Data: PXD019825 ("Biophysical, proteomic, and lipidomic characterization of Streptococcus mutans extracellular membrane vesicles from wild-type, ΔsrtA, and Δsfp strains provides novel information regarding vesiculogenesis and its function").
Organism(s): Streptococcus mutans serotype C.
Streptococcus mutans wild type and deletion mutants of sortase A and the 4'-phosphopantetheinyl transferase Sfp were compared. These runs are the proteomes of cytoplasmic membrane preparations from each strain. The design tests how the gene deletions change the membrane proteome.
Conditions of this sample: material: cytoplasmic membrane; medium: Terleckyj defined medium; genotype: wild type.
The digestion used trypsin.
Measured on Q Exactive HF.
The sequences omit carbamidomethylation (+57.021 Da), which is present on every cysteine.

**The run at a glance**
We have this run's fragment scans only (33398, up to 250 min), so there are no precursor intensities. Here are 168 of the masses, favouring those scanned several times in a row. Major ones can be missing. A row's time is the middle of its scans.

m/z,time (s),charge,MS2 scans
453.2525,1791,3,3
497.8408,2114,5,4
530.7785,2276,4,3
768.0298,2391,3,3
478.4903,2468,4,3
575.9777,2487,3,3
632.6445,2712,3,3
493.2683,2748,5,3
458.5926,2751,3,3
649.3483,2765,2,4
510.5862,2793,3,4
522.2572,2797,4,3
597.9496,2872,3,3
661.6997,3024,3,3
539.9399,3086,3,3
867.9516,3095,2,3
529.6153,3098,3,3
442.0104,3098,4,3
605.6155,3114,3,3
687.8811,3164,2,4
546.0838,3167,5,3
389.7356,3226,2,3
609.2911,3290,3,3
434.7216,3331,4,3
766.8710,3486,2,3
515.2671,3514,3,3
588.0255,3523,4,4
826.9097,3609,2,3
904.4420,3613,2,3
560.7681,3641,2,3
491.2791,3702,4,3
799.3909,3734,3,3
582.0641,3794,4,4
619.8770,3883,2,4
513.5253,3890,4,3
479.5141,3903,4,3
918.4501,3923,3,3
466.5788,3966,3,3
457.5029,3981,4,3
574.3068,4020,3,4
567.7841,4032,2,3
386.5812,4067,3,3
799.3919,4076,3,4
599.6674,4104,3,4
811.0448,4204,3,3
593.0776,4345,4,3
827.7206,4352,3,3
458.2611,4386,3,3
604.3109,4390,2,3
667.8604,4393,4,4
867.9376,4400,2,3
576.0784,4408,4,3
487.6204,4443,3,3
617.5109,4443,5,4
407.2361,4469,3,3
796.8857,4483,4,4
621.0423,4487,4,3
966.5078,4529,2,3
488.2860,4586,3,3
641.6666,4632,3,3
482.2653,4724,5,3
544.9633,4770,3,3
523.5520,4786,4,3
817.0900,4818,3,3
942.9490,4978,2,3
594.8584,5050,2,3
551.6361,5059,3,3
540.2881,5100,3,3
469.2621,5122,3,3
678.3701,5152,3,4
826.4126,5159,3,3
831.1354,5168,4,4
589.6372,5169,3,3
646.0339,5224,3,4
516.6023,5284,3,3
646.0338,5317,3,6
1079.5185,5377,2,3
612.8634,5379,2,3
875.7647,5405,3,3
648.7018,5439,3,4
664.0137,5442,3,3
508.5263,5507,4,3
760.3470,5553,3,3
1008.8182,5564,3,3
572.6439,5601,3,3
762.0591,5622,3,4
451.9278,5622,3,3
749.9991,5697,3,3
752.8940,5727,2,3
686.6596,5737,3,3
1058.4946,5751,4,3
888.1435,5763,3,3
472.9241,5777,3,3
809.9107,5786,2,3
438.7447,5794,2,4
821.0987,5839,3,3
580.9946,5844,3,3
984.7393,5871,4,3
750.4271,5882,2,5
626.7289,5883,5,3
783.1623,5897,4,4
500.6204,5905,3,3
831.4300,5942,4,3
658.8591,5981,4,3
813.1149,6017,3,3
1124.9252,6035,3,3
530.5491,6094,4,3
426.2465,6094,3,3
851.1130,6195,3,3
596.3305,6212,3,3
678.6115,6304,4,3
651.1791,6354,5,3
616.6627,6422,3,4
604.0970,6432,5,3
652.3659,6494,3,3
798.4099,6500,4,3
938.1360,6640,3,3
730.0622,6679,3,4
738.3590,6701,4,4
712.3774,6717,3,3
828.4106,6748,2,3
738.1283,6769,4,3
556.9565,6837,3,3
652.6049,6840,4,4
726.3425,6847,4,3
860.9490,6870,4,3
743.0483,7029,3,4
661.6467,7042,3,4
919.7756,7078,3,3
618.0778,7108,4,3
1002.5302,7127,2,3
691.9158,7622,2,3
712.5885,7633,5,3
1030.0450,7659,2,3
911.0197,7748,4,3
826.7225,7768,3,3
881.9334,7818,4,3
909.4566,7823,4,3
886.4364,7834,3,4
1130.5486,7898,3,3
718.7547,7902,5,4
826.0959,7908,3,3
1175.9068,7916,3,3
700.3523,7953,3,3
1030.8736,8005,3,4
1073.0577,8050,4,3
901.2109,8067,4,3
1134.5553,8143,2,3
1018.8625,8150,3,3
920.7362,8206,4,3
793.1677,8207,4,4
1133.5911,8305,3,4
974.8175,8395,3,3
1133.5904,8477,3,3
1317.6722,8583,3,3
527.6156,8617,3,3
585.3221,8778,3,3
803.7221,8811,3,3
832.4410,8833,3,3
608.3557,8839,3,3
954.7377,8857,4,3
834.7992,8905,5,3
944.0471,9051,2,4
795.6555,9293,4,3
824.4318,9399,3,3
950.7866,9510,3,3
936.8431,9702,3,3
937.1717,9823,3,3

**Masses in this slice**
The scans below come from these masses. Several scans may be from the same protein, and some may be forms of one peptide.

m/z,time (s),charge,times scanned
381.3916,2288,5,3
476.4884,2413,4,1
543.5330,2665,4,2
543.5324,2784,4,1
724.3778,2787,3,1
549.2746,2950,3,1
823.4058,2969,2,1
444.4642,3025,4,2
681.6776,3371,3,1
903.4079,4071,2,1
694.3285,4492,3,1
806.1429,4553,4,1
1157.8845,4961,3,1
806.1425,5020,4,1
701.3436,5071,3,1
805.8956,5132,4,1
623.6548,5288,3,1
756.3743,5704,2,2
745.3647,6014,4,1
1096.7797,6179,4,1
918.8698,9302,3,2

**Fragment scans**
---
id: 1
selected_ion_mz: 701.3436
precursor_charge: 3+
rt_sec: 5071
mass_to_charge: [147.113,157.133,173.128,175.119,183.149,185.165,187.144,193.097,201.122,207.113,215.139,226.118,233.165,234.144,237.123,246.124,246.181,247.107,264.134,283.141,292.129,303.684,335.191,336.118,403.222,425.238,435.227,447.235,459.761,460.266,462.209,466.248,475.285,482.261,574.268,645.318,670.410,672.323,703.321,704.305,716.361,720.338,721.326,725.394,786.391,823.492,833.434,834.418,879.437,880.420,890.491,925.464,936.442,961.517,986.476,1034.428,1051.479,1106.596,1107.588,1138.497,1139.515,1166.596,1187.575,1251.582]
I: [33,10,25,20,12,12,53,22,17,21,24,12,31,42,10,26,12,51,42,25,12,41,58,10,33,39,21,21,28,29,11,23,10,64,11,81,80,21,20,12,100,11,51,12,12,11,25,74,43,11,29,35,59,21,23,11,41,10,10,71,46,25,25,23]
Proposed sequence: QYNGKFILSDGYAYFTSK 0.99
Fragment matches:
716.36,y6
645.32,y5
834.42,b7-NH3
1138.50,y10
482.26,y4
936.44,y8
335.19,y3
721.33,b6-NH3
879.44,y7
234.14,y2
264.13,a2
1051.48,y9
147.11,y1
173.13,LS-CO internal
1166.60,b10
833.43,b7-H2O
1251.58,y11
447.24,NGKF internal
201.12,LS internal
292.13,b2
574.27,b5-NH3
720.34,b6-H2O
1034.43,y9-NH3
336.12,DGY internal

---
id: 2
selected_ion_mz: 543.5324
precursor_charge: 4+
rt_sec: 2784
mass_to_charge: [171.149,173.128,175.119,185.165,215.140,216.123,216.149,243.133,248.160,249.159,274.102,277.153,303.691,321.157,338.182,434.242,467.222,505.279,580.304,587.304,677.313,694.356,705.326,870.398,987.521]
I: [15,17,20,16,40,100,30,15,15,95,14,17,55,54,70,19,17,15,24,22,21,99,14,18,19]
Proposed sequence: KFGKGSNATISGESLNLEYR 0.90
Fragment matches:
694.36,y5
338.18,y2
321.16,y2-NH3
580.30,y4
677.31,y5-NH3
175.12,y1
987.52,b10-NH3
467.22,y3
274.10,SGE internal

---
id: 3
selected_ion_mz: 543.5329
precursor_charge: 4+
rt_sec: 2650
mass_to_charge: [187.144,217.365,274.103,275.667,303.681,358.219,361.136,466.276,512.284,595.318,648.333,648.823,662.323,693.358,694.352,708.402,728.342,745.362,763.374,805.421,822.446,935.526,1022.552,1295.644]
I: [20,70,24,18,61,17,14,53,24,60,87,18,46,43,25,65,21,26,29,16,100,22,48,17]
Proposed sequence: FGKGSNATISGESLNLEYRK 0.90
Fragment matches:
822.45,y6
648.33,y11²⁺
708.40,y5
595.32,y4
466.28,y3
1022.55,y8
662.32,b7
763.37,b8
745.36,b8-H2O
274.10,SGE internal
935.53,y7
1295.64,y11
805.42,y6-NH3
361.14,SGES internal

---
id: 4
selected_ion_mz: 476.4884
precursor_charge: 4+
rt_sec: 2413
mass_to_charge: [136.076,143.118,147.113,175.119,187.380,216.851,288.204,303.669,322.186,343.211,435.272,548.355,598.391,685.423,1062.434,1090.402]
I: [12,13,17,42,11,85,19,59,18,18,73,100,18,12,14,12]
Proposed sequence: KSGDDDERESVHLIFR 0.90
Fragment matches:
548.36,y4
435.27,y3
175.12,y1
343.21,y5²⁺
322.19,y2

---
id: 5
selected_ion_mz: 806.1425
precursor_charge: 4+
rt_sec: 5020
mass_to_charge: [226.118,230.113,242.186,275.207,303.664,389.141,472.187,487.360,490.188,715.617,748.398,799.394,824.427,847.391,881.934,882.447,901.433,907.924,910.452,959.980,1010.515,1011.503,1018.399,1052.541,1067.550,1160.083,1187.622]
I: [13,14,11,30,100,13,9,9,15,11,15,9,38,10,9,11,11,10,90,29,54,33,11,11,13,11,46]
Proposed sequence: SDWTQADVDALTVGDSSTGKGGDN[+0.9840]LNEVLKK 0.45; or SDWTQADVDALTVGDSSTGKGGDNLN[+0.9840]EVLKK 0.40; or another sequence or form 0.15
Fragment matches (best match):
910.45,y18²⁺
1010.52,y20²⁺
1187.62,y11
824.43,y16²⁺
275.21,y2
959.98,y19²⁺
490.19,b4
230.11,TQ internal
389.14,b3
1160.08,y23²⁺
242.19,LK internal
901.43,y18-H2O²⁺
1018.40,b9
881.93,y17²⁺
472.19,b4-H2O
487.36,y4

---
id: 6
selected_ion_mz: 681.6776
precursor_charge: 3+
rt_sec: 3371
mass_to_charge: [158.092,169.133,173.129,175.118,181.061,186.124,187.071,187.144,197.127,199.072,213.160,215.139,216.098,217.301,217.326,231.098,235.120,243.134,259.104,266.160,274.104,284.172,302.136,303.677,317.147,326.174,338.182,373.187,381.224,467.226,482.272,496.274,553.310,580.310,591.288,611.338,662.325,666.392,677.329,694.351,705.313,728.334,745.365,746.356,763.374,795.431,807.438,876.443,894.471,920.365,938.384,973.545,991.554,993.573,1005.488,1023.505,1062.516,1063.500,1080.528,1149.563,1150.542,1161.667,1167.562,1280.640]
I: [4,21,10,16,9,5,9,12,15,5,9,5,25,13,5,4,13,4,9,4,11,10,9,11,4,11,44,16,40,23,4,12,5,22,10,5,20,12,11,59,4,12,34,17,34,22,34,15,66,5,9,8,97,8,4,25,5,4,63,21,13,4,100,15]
Compared with scan 2, this peptide measures about 128.09 Da lighter. Recurring here: that scan's y1, y2, y3, y4 and y5.
Proposed sequence: FGKGSNATISGESLNLEYR 0.99
Fragment matches:
1167.56,y10
894.47,y7
1080.53,y9
694.35,y5
338.18,y2
763.37,b8
745.37,b8-H2O
807.44,y6
1023.51,y8
467.23,y3
580.31,y4
1149.56,b12
662.33,b7
746.36,b8-NH3
175.12,y1
373.19,b4-NH3
1280.64,y11
876.44,b9
197.13,TI-H2O internal
1150.54,y10-NH3
187.14,TI-CO internal
274.10,SGE internal
677.33,y5-NH3
591.29,b6
187.07,GE internal
259.10,GSN internal
186.12,GK internal
1062.52,y9-H2O
215.14,TI internal
1063.50,y9-NH3
243.13,LE internal
1005.49,y8-H2O
158.09,y1-NH3
Looks chimeric with: SQTEAYSNGIPVELATPHK, charge 3, m/z 681.34; its peaks: b2 216.10, y2 284.17, b3 317.15, y3 381.22, y4 482.27, y5 553.31, y6 666.39, y7 795.43, b9 938.38, y9 991.55, y11 1161.67

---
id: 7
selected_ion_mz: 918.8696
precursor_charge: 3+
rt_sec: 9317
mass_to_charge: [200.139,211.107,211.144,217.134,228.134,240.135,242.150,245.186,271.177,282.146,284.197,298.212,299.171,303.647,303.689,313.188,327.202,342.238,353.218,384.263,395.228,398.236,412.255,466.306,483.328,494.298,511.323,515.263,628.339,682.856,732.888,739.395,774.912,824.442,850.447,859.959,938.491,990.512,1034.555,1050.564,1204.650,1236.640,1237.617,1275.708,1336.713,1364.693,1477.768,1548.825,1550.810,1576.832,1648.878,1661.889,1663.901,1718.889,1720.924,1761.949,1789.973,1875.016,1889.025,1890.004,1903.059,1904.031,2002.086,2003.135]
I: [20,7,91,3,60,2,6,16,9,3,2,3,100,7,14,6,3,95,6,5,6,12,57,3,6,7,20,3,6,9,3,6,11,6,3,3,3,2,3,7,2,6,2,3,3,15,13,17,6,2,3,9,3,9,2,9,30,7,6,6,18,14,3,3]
Proposed sequence: NLAIVPFNGVIATHLGEGAIALGAIPII 0.90
Fragment matches:
299.17,b3
342.24,y3
211.14,IP internal
228.13,b2
412.26,b4
511.32,b5
200.14,a2
245.19,y2
271.18,a3
211.11,b2-NH3
494.30,b5-NH3
1875.02,b19
242.15,GAI internal
395.23,b4-NH3
313.19,GAIA internal
483.33,a5
384.26,a4
515.26,PFNGV internal
282.15,b3-NH3
298.21,LAI internal
284.20,AIV internal

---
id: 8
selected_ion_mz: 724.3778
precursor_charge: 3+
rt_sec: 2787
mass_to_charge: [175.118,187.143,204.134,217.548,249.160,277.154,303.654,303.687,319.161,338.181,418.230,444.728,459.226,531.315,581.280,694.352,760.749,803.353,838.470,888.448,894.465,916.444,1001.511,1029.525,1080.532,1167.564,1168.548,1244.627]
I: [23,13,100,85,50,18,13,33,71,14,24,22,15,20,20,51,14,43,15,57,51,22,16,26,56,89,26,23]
Same neutral mass as scan 2, at another charge and at about the same time. Shared peaks include that scan's y1, y2 and y5.
Proposed sequence: KFGKGSNATISGESLNLEYR 0.90
Fragment matches:
1167.56,y10
1080.53,y9
894.47,y7
694.35,y5
175.12,y1
338.18,y2

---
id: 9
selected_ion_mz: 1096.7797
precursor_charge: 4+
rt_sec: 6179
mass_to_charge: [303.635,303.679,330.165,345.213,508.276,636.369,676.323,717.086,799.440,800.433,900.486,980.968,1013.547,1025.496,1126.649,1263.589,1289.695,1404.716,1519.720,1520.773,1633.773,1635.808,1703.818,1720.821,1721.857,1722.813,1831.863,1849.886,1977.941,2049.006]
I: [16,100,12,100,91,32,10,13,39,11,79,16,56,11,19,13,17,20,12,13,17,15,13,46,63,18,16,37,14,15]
Proposed sequence: IFYNSNASNDSSKLGYVSLEFAQQSNDDYLLTYKYPTK 0.90
Fragment matches:
345.21,y3
508.28,y4
900.49,y7
1013.55,y8
1720.82,y14
799.44,y6
636.37,y5
1404.72,y11
1126.65,y9
1289.70,y10
1831.86,y15-NH3
1703.82,y14-NH3
330.17,SLE internal

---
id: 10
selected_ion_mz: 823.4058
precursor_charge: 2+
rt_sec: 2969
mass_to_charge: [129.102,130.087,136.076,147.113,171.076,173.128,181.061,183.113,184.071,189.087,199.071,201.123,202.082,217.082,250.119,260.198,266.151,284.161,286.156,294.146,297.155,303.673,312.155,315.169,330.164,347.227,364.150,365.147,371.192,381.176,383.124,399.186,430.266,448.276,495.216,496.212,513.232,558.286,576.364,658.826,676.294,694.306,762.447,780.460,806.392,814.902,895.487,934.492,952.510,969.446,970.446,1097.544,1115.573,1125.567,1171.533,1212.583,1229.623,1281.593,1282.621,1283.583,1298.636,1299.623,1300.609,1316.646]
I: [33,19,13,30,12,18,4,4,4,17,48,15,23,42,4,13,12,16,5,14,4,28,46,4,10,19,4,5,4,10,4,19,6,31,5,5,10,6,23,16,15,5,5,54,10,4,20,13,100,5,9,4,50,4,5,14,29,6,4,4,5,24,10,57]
Proposed sequence: ESISNYGDGFKTSLK 0.99
Fragment matches:
952.51,y9
1316.65,y12
780.46,y7
1115.57,y10
199.07,b2-H2O
312.16,b3-H2O
217.08,b2
129.10,y1-H2O
448.28,y4
147.11,y1
1229.62,y11
1299.62,y12-NH3
576.36,y5
202.08,SN internal
895.49,y8
130.09,y1-NH3
399.19,b4-H2O
347.23,y3
173.13,SI-CO internal
189.09,a2
658.83,y12²⁺
676.29,b6-H2O
201.12,SI internal
1212.58,y11-NH3
934.49,y9-H2O
260.20,y2
136.08,immonium Y
330.16,b3
513.23,b5-H2O
558.29,y10²⁺
430.27,y4-H2O
694.31,b6
365.15,SNY internal
1298.64,y12-H2O
762.45,y7-H2O
814.90,precursor-NH3²⁺
184.07,SN-H2O internal
183.11,SI-H2O internal
1097.54,y10-H2O

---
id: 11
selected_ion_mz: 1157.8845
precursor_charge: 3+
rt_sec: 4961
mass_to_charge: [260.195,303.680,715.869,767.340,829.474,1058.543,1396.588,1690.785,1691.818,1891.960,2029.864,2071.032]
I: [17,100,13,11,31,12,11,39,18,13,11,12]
Proposed sequence: SYKSDWTQADVDALTVGDSSTGKGGDNLNEVLK as its M+1 isotope 0.55; or another sequence or form 0.45
Fragment matches:
829.47,y7
260.20,y2
1058.54,y10
1396.59,b12

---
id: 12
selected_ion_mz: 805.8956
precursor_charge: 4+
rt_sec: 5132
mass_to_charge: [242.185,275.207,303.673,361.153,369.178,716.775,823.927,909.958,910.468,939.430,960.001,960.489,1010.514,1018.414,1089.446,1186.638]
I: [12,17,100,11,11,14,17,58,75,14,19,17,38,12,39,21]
Proposed sequence: SDWTQADVDALTVGDSSTGKGGDNLNEVLKK 0.60; or another sequence or form 0.40
Fragment matches:
909.96,y18²⁺
1089.45,b10
1186.64,y11
275.21,y2
823.93,y16²⁺
1018.41,b9
361.15,a3

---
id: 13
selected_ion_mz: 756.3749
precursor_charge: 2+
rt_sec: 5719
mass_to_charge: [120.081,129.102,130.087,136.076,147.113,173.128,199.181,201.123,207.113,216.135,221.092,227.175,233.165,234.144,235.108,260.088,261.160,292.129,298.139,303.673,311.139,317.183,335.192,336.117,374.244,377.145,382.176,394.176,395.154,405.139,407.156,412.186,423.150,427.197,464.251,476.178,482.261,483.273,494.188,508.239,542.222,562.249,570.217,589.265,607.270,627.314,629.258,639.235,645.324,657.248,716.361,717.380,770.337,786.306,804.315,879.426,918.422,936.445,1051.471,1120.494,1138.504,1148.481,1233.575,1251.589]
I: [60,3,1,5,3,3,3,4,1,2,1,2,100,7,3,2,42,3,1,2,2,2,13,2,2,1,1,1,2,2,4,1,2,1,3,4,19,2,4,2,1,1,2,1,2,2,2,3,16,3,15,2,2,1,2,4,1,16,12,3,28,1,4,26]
Relative to scan 1, this peptide measures about 590.27 Da lighter. Shared peaks include that scan's y4, y5, y6, y7, y8, y9, y10 and y11.
Proposed sequence: FILSDGYAYFTSK 0.99
Fragment matches:
233.17,a2
120.08,immonium F
261.16,b2
1138.50,y10
1251.59,y11
482.26,y4
645.32,y5
936.45,y8
716.36,y6
335.19,y3
1051.47,y9
234.14,y2
136.08,immonium Y
201.12,LS internal
407.16,DGYA internal
879.43,y7
1233.58,y11-H2O
292.13,GYA internal
199.18,IL-CO internal
173.13,LS-CO internal
1120.49,y10-H2O
147.11,y1
464.25,y4-H2O
129.10,y1-H2O
235.11,YA internal
336.12,DGY internal
627.31,y5-H2O
374.24,b3
311.14,YF internal
423.15,SDGY internal
260.09,SDG internal
216.14,y2-H2O
227.18,IL internal
317.18,y3-H2O
130.09,y1-NH3
382.18,AYF internal
221.09,GY internal
207.11,YA-CO internal
394.18,YFT-H2O internal
412.19,YFT internal

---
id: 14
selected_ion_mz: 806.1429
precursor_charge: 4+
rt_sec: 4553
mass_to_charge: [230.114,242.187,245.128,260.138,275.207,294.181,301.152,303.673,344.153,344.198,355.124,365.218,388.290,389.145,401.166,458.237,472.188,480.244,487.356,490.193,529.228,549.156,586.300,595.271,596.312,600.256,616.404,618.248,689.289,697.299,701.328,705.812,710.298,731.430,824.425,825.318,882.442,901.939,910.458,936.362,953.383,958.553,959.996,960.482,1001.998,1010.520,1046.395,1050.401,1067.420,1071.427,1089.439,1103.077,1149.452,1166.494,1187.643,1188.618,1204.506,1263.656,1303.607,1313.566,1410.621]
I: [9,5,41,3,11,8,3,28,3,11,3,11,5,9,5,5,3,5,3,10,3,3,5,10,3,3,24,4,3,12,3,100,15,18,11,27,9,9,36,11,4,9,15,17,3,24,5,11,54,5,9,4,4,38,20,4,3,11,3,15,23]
Proposed sequence: SDWTQADVDALTVGDSSTGKGGDNLN[+0.9840]EVLKK 0.98
Fragment matches:
910.46,y18²⁺
616.40,y5
1010.52,y20²⁺
1187.64,y11
731.43,y6
960.00,y19²⁺
824.43,y16²⁺
275.21,y2
490.19,b4
389.15,b3
901.94,y18-NH3²⁺
958.55,y8
1089.44,b10
388.29,y3
1071.43,b10-H2O
401.17,ADVD internal
618.25,b5
1002.00,y20-NH3²⁺
689.29,b6
472.19,b4-H2O
487.36,y4
301.15,TQA internal

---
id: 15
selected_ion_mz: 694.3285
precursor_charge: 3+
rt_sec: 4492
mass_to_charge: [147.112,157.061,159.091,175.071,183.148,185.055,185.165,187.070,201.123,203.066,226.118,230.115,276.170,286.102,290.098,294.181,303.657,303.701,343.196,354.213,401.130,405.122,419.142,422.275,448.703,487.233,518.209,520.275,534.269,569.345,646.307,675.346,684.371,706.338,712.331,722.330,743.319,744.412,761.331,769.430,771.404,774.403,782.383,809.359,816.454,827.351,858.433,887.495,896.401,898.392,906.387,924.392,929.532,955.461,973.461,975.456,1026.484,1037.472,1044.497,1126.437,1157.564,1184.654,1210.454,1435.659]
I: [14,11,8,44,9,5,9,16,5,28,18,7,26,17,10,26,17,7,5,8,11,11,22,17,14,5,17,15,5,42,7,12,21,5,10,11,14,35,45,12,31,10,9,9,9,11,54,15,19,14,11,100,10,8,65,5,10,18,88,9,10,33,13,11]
Proposed sequence: DSTDVKDYIADSSDFKFK 0.99
Fragment matches:
924.39,b8
1044.50,y9
973.46,y8
858.43,y7
761.33,b7
175.07,a2
569.35,y4
771.40,y6
203.07,b2
276.17,y2-H2O
294.18,y2
419.14,b4
684.37,y5
896.40,a8
1037.47,b9
422.28,y3
518.21,b5
286.10,b3-H2O
187.07,AD internal
520.28,KDYI internal
147.11,y1
743.32,b7-H2O
401.13,b4-H2O
906.39,b8-H2O
1435.66,y12
405.12,DSSD internal
290.10,DSS internal
1026.48,y9-H2O
782.38,y13²⁺
955.46,y8-H2O
646.31,b6
487.23,y8²⁺
343.20,DVK internal
185.06,b2-H2O

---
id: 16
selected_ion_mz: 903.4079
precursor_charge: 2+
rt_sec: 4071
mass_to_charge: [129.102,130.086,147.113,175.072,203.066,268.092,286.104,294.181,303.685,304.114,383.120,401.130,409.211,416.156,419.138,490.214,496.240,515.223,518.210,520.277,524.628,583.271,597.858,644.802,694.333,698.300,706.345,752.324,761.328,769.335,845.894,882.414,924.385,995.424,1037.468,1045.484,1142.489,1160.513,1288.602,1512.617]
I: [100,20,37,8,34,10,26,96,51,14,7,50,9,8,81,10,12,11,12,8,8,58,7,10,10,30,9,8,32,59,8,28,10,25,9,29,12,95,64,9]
Against scan 15, this peptide measures about 275.16 Da lighter. The peaks in common include that scan's b2, b4, b5, b7, b8, b9, y1 and y2. Moved by the same mass: scan 15's y5 to 409.21 (y3 here), y6 to 496.24 (y4 here), y7 to 583.27 (y5 here), y8 to 698.30 (y6 here), y9 to 769.34 (y7 here).
Proposed sequence: DSTDVKDYIADSSDFK 0.99
Fragment matches:
129.10,y1-H2O
294.18,y2
1160.51,y10
419.14,b4
1288.60,y11
769.34,y7
583.27,y5
401.13,b4-H2O
147.11,y1
203.07,b2
761.33,b7
698.30,y6
1045.48,y9
882.41,y8
286.10,b3-H2O
130.09,y1-NH3
304.11,b3
496.24,y4
518.21,b5
1142.49,y10-H2O
644.80,y11²⁺
924.39,b8
490.21,a5
694.33,y12²⁺
1512.62,b14
409.21,y3
1037.47,b9
175.07,a2
845.89,y15²⁺
520.28,KDYI internal

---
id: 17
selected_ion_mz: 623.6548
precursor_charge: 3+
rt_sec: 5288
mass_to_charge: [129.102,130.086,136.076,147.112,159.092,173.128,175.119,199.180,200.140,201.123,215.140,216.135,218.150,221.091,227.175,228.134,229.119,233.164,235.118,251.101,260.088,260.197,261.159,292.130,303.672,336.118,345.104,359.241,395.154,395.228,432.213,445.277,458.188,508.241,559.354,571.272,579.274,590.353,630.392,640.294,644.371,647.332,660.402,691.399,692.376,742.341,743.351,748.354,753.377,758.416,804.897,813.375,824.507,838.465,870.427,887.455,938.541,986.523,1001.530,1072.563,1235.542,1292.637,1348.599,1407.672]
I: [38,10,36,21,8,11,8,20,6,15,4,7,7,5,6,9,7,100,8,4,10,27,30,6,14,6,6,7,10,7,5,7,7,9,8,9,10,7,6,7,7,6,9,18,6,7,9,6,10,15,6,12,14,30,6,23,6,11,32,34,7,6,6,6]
Proposed sequence: FILSDGYAYFTSKDIK as its M+1 isotope 0.99
Fragment matches:
233.16,a2
129.10,y1-H2O
136.08,immonium Y
1072.56,y9
1001.53,y8
838.47,y7
261.16,b2
260.20,y2
147.11,y1
199.18,IL-CO internal
691.40,y6
201.12,LS internal
173.13,LS-CO internal
130.09,y1-NH3
260.09,SDG internal
229.12,DI internal
590.35,y5
216.14,SK internal
336.12,DGY internal
227.18,IL internal
1407.67,y12
1292.64,y11
292.13,GYA internal
221.09,GY internal

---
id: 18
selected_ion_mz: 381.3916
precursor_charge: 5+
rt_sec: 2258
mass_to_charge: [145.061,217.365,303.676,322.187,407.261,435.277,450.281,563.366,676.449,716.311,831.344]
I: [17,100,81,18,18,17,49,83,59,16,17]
Proposed sequence: SGDDDERESVHLIFRK 0.90
Fragment matches:
563.37,y4
676.45,y5
450.28,y3
407.26,y6²⁺
145.06,b2

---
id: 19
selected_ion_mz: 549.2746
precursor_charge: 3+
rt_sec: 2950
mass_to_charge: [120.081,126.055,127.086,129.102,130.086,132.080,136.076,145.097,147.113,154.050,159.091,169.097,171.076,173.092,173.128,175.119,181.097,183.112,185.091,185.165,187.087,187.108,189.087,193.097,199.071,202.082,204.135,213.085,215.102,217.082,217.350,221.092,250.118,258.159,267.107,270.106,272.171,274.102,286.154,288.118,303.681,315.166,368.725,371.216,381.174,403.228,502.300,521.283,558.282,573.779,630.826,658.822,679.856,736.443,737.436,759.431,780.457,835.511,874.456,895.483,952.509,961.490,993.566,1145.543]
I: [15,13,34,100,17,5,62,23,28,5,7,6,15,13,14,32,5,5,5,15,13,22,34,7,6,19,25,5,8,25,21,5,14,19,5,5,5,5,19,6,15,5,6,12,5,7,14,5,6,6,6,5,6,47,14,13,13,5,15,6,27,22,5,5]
Same neutral mass as scan 10, in a different charge state and at about the same time. Shared peaks include scan 10's b2, y1, y7, y8, y9, y10²⁺ and y12²⁺.
Proposed sequence: ESISNYGDGFKTSLK 0.99
Fragment matches:
129.10,y1-H2O
136.08,immonium Y
189.09,a2
147.11,y1
952.51,y9
217.08,b2
130.09,y1-NH3
120.08,immonium F
780.46,y7
558.28,y10²⁺
199.07,b2-H2O
895.48,y8
315.17,ISN internal
658.82,y12²⁺

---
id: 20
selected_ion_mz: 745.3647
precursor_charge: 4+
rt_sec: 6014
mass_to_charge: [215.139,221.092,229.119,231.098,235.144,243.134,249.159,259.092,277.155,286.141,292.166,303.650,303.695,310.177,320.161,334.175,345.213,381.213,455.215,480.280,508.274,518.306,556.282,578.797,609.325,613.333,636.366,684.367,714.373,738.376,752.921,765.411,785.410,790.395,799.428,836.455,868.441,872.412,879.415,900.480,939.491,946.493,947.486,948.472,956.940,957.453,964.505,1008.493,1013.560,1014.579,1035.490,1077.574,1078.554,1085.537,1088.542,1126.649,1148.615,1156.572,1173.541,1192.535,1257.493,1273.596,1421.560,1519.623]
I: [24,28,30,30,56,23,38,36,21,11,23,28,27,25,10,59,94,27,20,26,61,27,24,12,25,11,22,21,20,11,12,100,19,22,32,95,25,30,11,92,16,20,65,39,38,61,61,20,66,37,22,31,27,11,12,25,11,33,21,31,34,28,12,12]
Proposed sequence: LGYVSLEFAQQSNDDYLLTYKYPTK + a sodium ion in place of a proton (+21.982 Da) (site open) 0.40; or another sequence or form 0.60
Fragment matches:
345.21,y3
900.48,y7
1013.56,y8
508.27,y4
334.18,b3
799.43,y6
1273.60,y21²⁺
310.18,y5-NH3²⁺
1126.65,y9
636.37,y5
1035.49,y17²⁺
1173.54,y19²⁺
320.16,GYV internal

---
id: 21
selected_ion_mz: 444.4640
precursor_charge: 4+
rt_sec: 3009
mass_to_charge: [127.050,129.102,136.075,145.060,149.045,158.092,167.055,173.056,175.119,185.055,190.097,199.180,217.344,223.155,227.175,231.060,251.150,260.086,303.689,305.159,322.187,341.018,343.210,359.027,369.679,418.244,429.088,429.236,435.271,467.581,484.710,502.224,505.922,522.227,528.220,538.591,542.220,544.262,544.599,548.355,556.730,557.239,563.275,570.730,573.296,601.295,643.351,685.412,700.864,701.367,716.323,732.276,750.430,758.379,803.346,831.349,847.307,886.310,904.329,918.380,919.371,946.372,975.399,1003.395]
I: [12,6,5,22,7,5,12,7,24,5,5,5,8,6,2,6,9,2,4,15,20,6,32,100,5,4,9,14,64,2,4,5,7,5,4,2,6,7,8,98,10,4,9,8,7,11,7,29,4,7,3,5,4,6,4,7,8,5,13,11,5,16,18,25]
Against scan 18, the neutral mass is about 128.09 Da lighter. Shared peaks include that scan's b2. Shifted by that mass, divided by the ion's charge: that scan's y3 to 322.19 (y2 here), y4 to 435.27 (y3 here), y5 to 548.36 (y4 here), y6²⁺ to 343.21 (y5²⁺ here).
Proposed sequence: SGDDDERESVHLIFR 0.99
Fragment matches:
548.36,y4
435.27,y3
343.21,y5²⁺
685.41,y5
175.12,y1
145.06,b2
322.19,y2
305.16,y2-NH3
429.24,y10³⁺
904.33,b8
127.05,b2-H2O
563.28,y14³⁺
251.15,HL internal
544.60,y13³⁺ 13C
643.35,y10²⁺
505.92,y12³⁺
544.26,y13³⁺
173.06,GD internal
701.37,y11²⁺ 13C
223.16,HL-CO internal
231.06,DD internal
758.38,y12²⁺
199.18,LI-CO internal
158.09,y1-NH3
886.31,b8-H2O
502.22,ERES internal
700.86,y11²⁺
418.24,y3-NH3
260.09,b3
467.58,y11³⁺
227.18,LI internal

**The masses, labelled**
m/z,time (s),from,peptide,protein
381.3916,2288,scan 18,SGDDDERESVHLIFRK,MFS transporter (A0AAX1K0G0)
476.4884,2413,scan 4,KSGDDDERESVHLIFR,MFS transporter (A0AAX1K0G0)
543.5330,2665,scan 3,FGKGSNATISGESLNLEYRK,MFS transporter (A0AAX1K0G0)
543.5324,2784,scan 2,KFGKGSNATISGESLNLEYR,MFS transporter (A0AAX1K0G0)
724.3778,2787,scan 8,KFGKGSNATISGESLNLEYR,MFS transporter (A0AAX1K0G0)
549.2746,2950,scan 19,ESISNYGDGFKTSLK,MFS transporter (A0AAX1K0G0)
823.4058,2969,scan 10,ESISNYGDGFKTSLK,MFS transporter (A0AAX1K0G0)
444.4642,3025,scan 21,SGDDDERESVHLIFR,MFS transporter (A0AAX1K0G0)
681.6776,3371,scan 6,FGKGSNATISGESLNLEYR,MFS transporter (A0AAX1K0G0)
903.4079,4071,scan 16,DSTDVKDYIADSSDFK,MFS transporter (A0AAX1K0G0)
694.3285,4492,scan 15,DSTDVKDYIADSSDFKFK,MFS transporter (A0AAX1K0G0)
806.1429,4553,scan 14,SDWTQADVDALTVGDSSTGKGGDNLN[+0.9840]EVLKK,MFS transporter (A0AAX1K0G0)
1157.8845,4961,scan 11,SYKSDWTQADVDALTVGDSSTGKGGDNLNEVLK as its M+1 isotope (uncertain),"MFS transporter (A0AAX1K0G0), if the peptide is right"
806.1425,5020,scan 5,SDWTQADVDALTVGDSSTGKGGDN[+0.9840]LNEVLKK (site uncertain),MFS transporter (A0AAX1K0G0)
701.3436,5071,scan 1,QYNGKFILSDGYAYFTSK,MFS transporter (A0AAX1K0G0)
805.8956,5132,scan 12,SDWTQADVDALTVGDSSTGKGGDNLNEVLKK (uncertain),"MFS transporter (A0AAX1K0G0), if the peptide is right"
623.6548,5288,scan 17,FILSDGYAYFTSKDIK as its M+1 isotope,MFS transporter (A0AAX1K0G0)
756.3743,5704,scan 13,FILSDGYAYFTSK,MFS transporter (A0AAX1K0G0)
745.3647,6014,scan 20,LGYVSLEFAQQSNDDYLLTYKYPTK with a sodium ion in place of a proton (+21.982 Da) (unlocalised) (only a guess),"MFS transporter (A0AAX1K0G0), if the peptide is right"
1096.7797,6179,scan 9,IFYNSNASNDSSKLGYVSLEFAQQSNDDYLLTYKYPTK,MFS transporter (A0AAX1K0G0)
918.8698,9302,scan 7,NLAIVPFNGVIATHLGEGAIALGAIPII,DegV family protein (A0AAX1K4C3)

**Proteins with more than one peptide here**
- Scans 1, 2, 3, 4, 5, 6, 8, 9, 10, 13, 14, 15, 16, 17, 18, 19 and 21: 14 peptides of MFS transporter (IGS65_006205, A0AAX1K0G0). These scans cover residues 209-226, 254-311, 320-350 and 359-411 of its 411 residues. Scans 11, 12 and 20 may belong here too.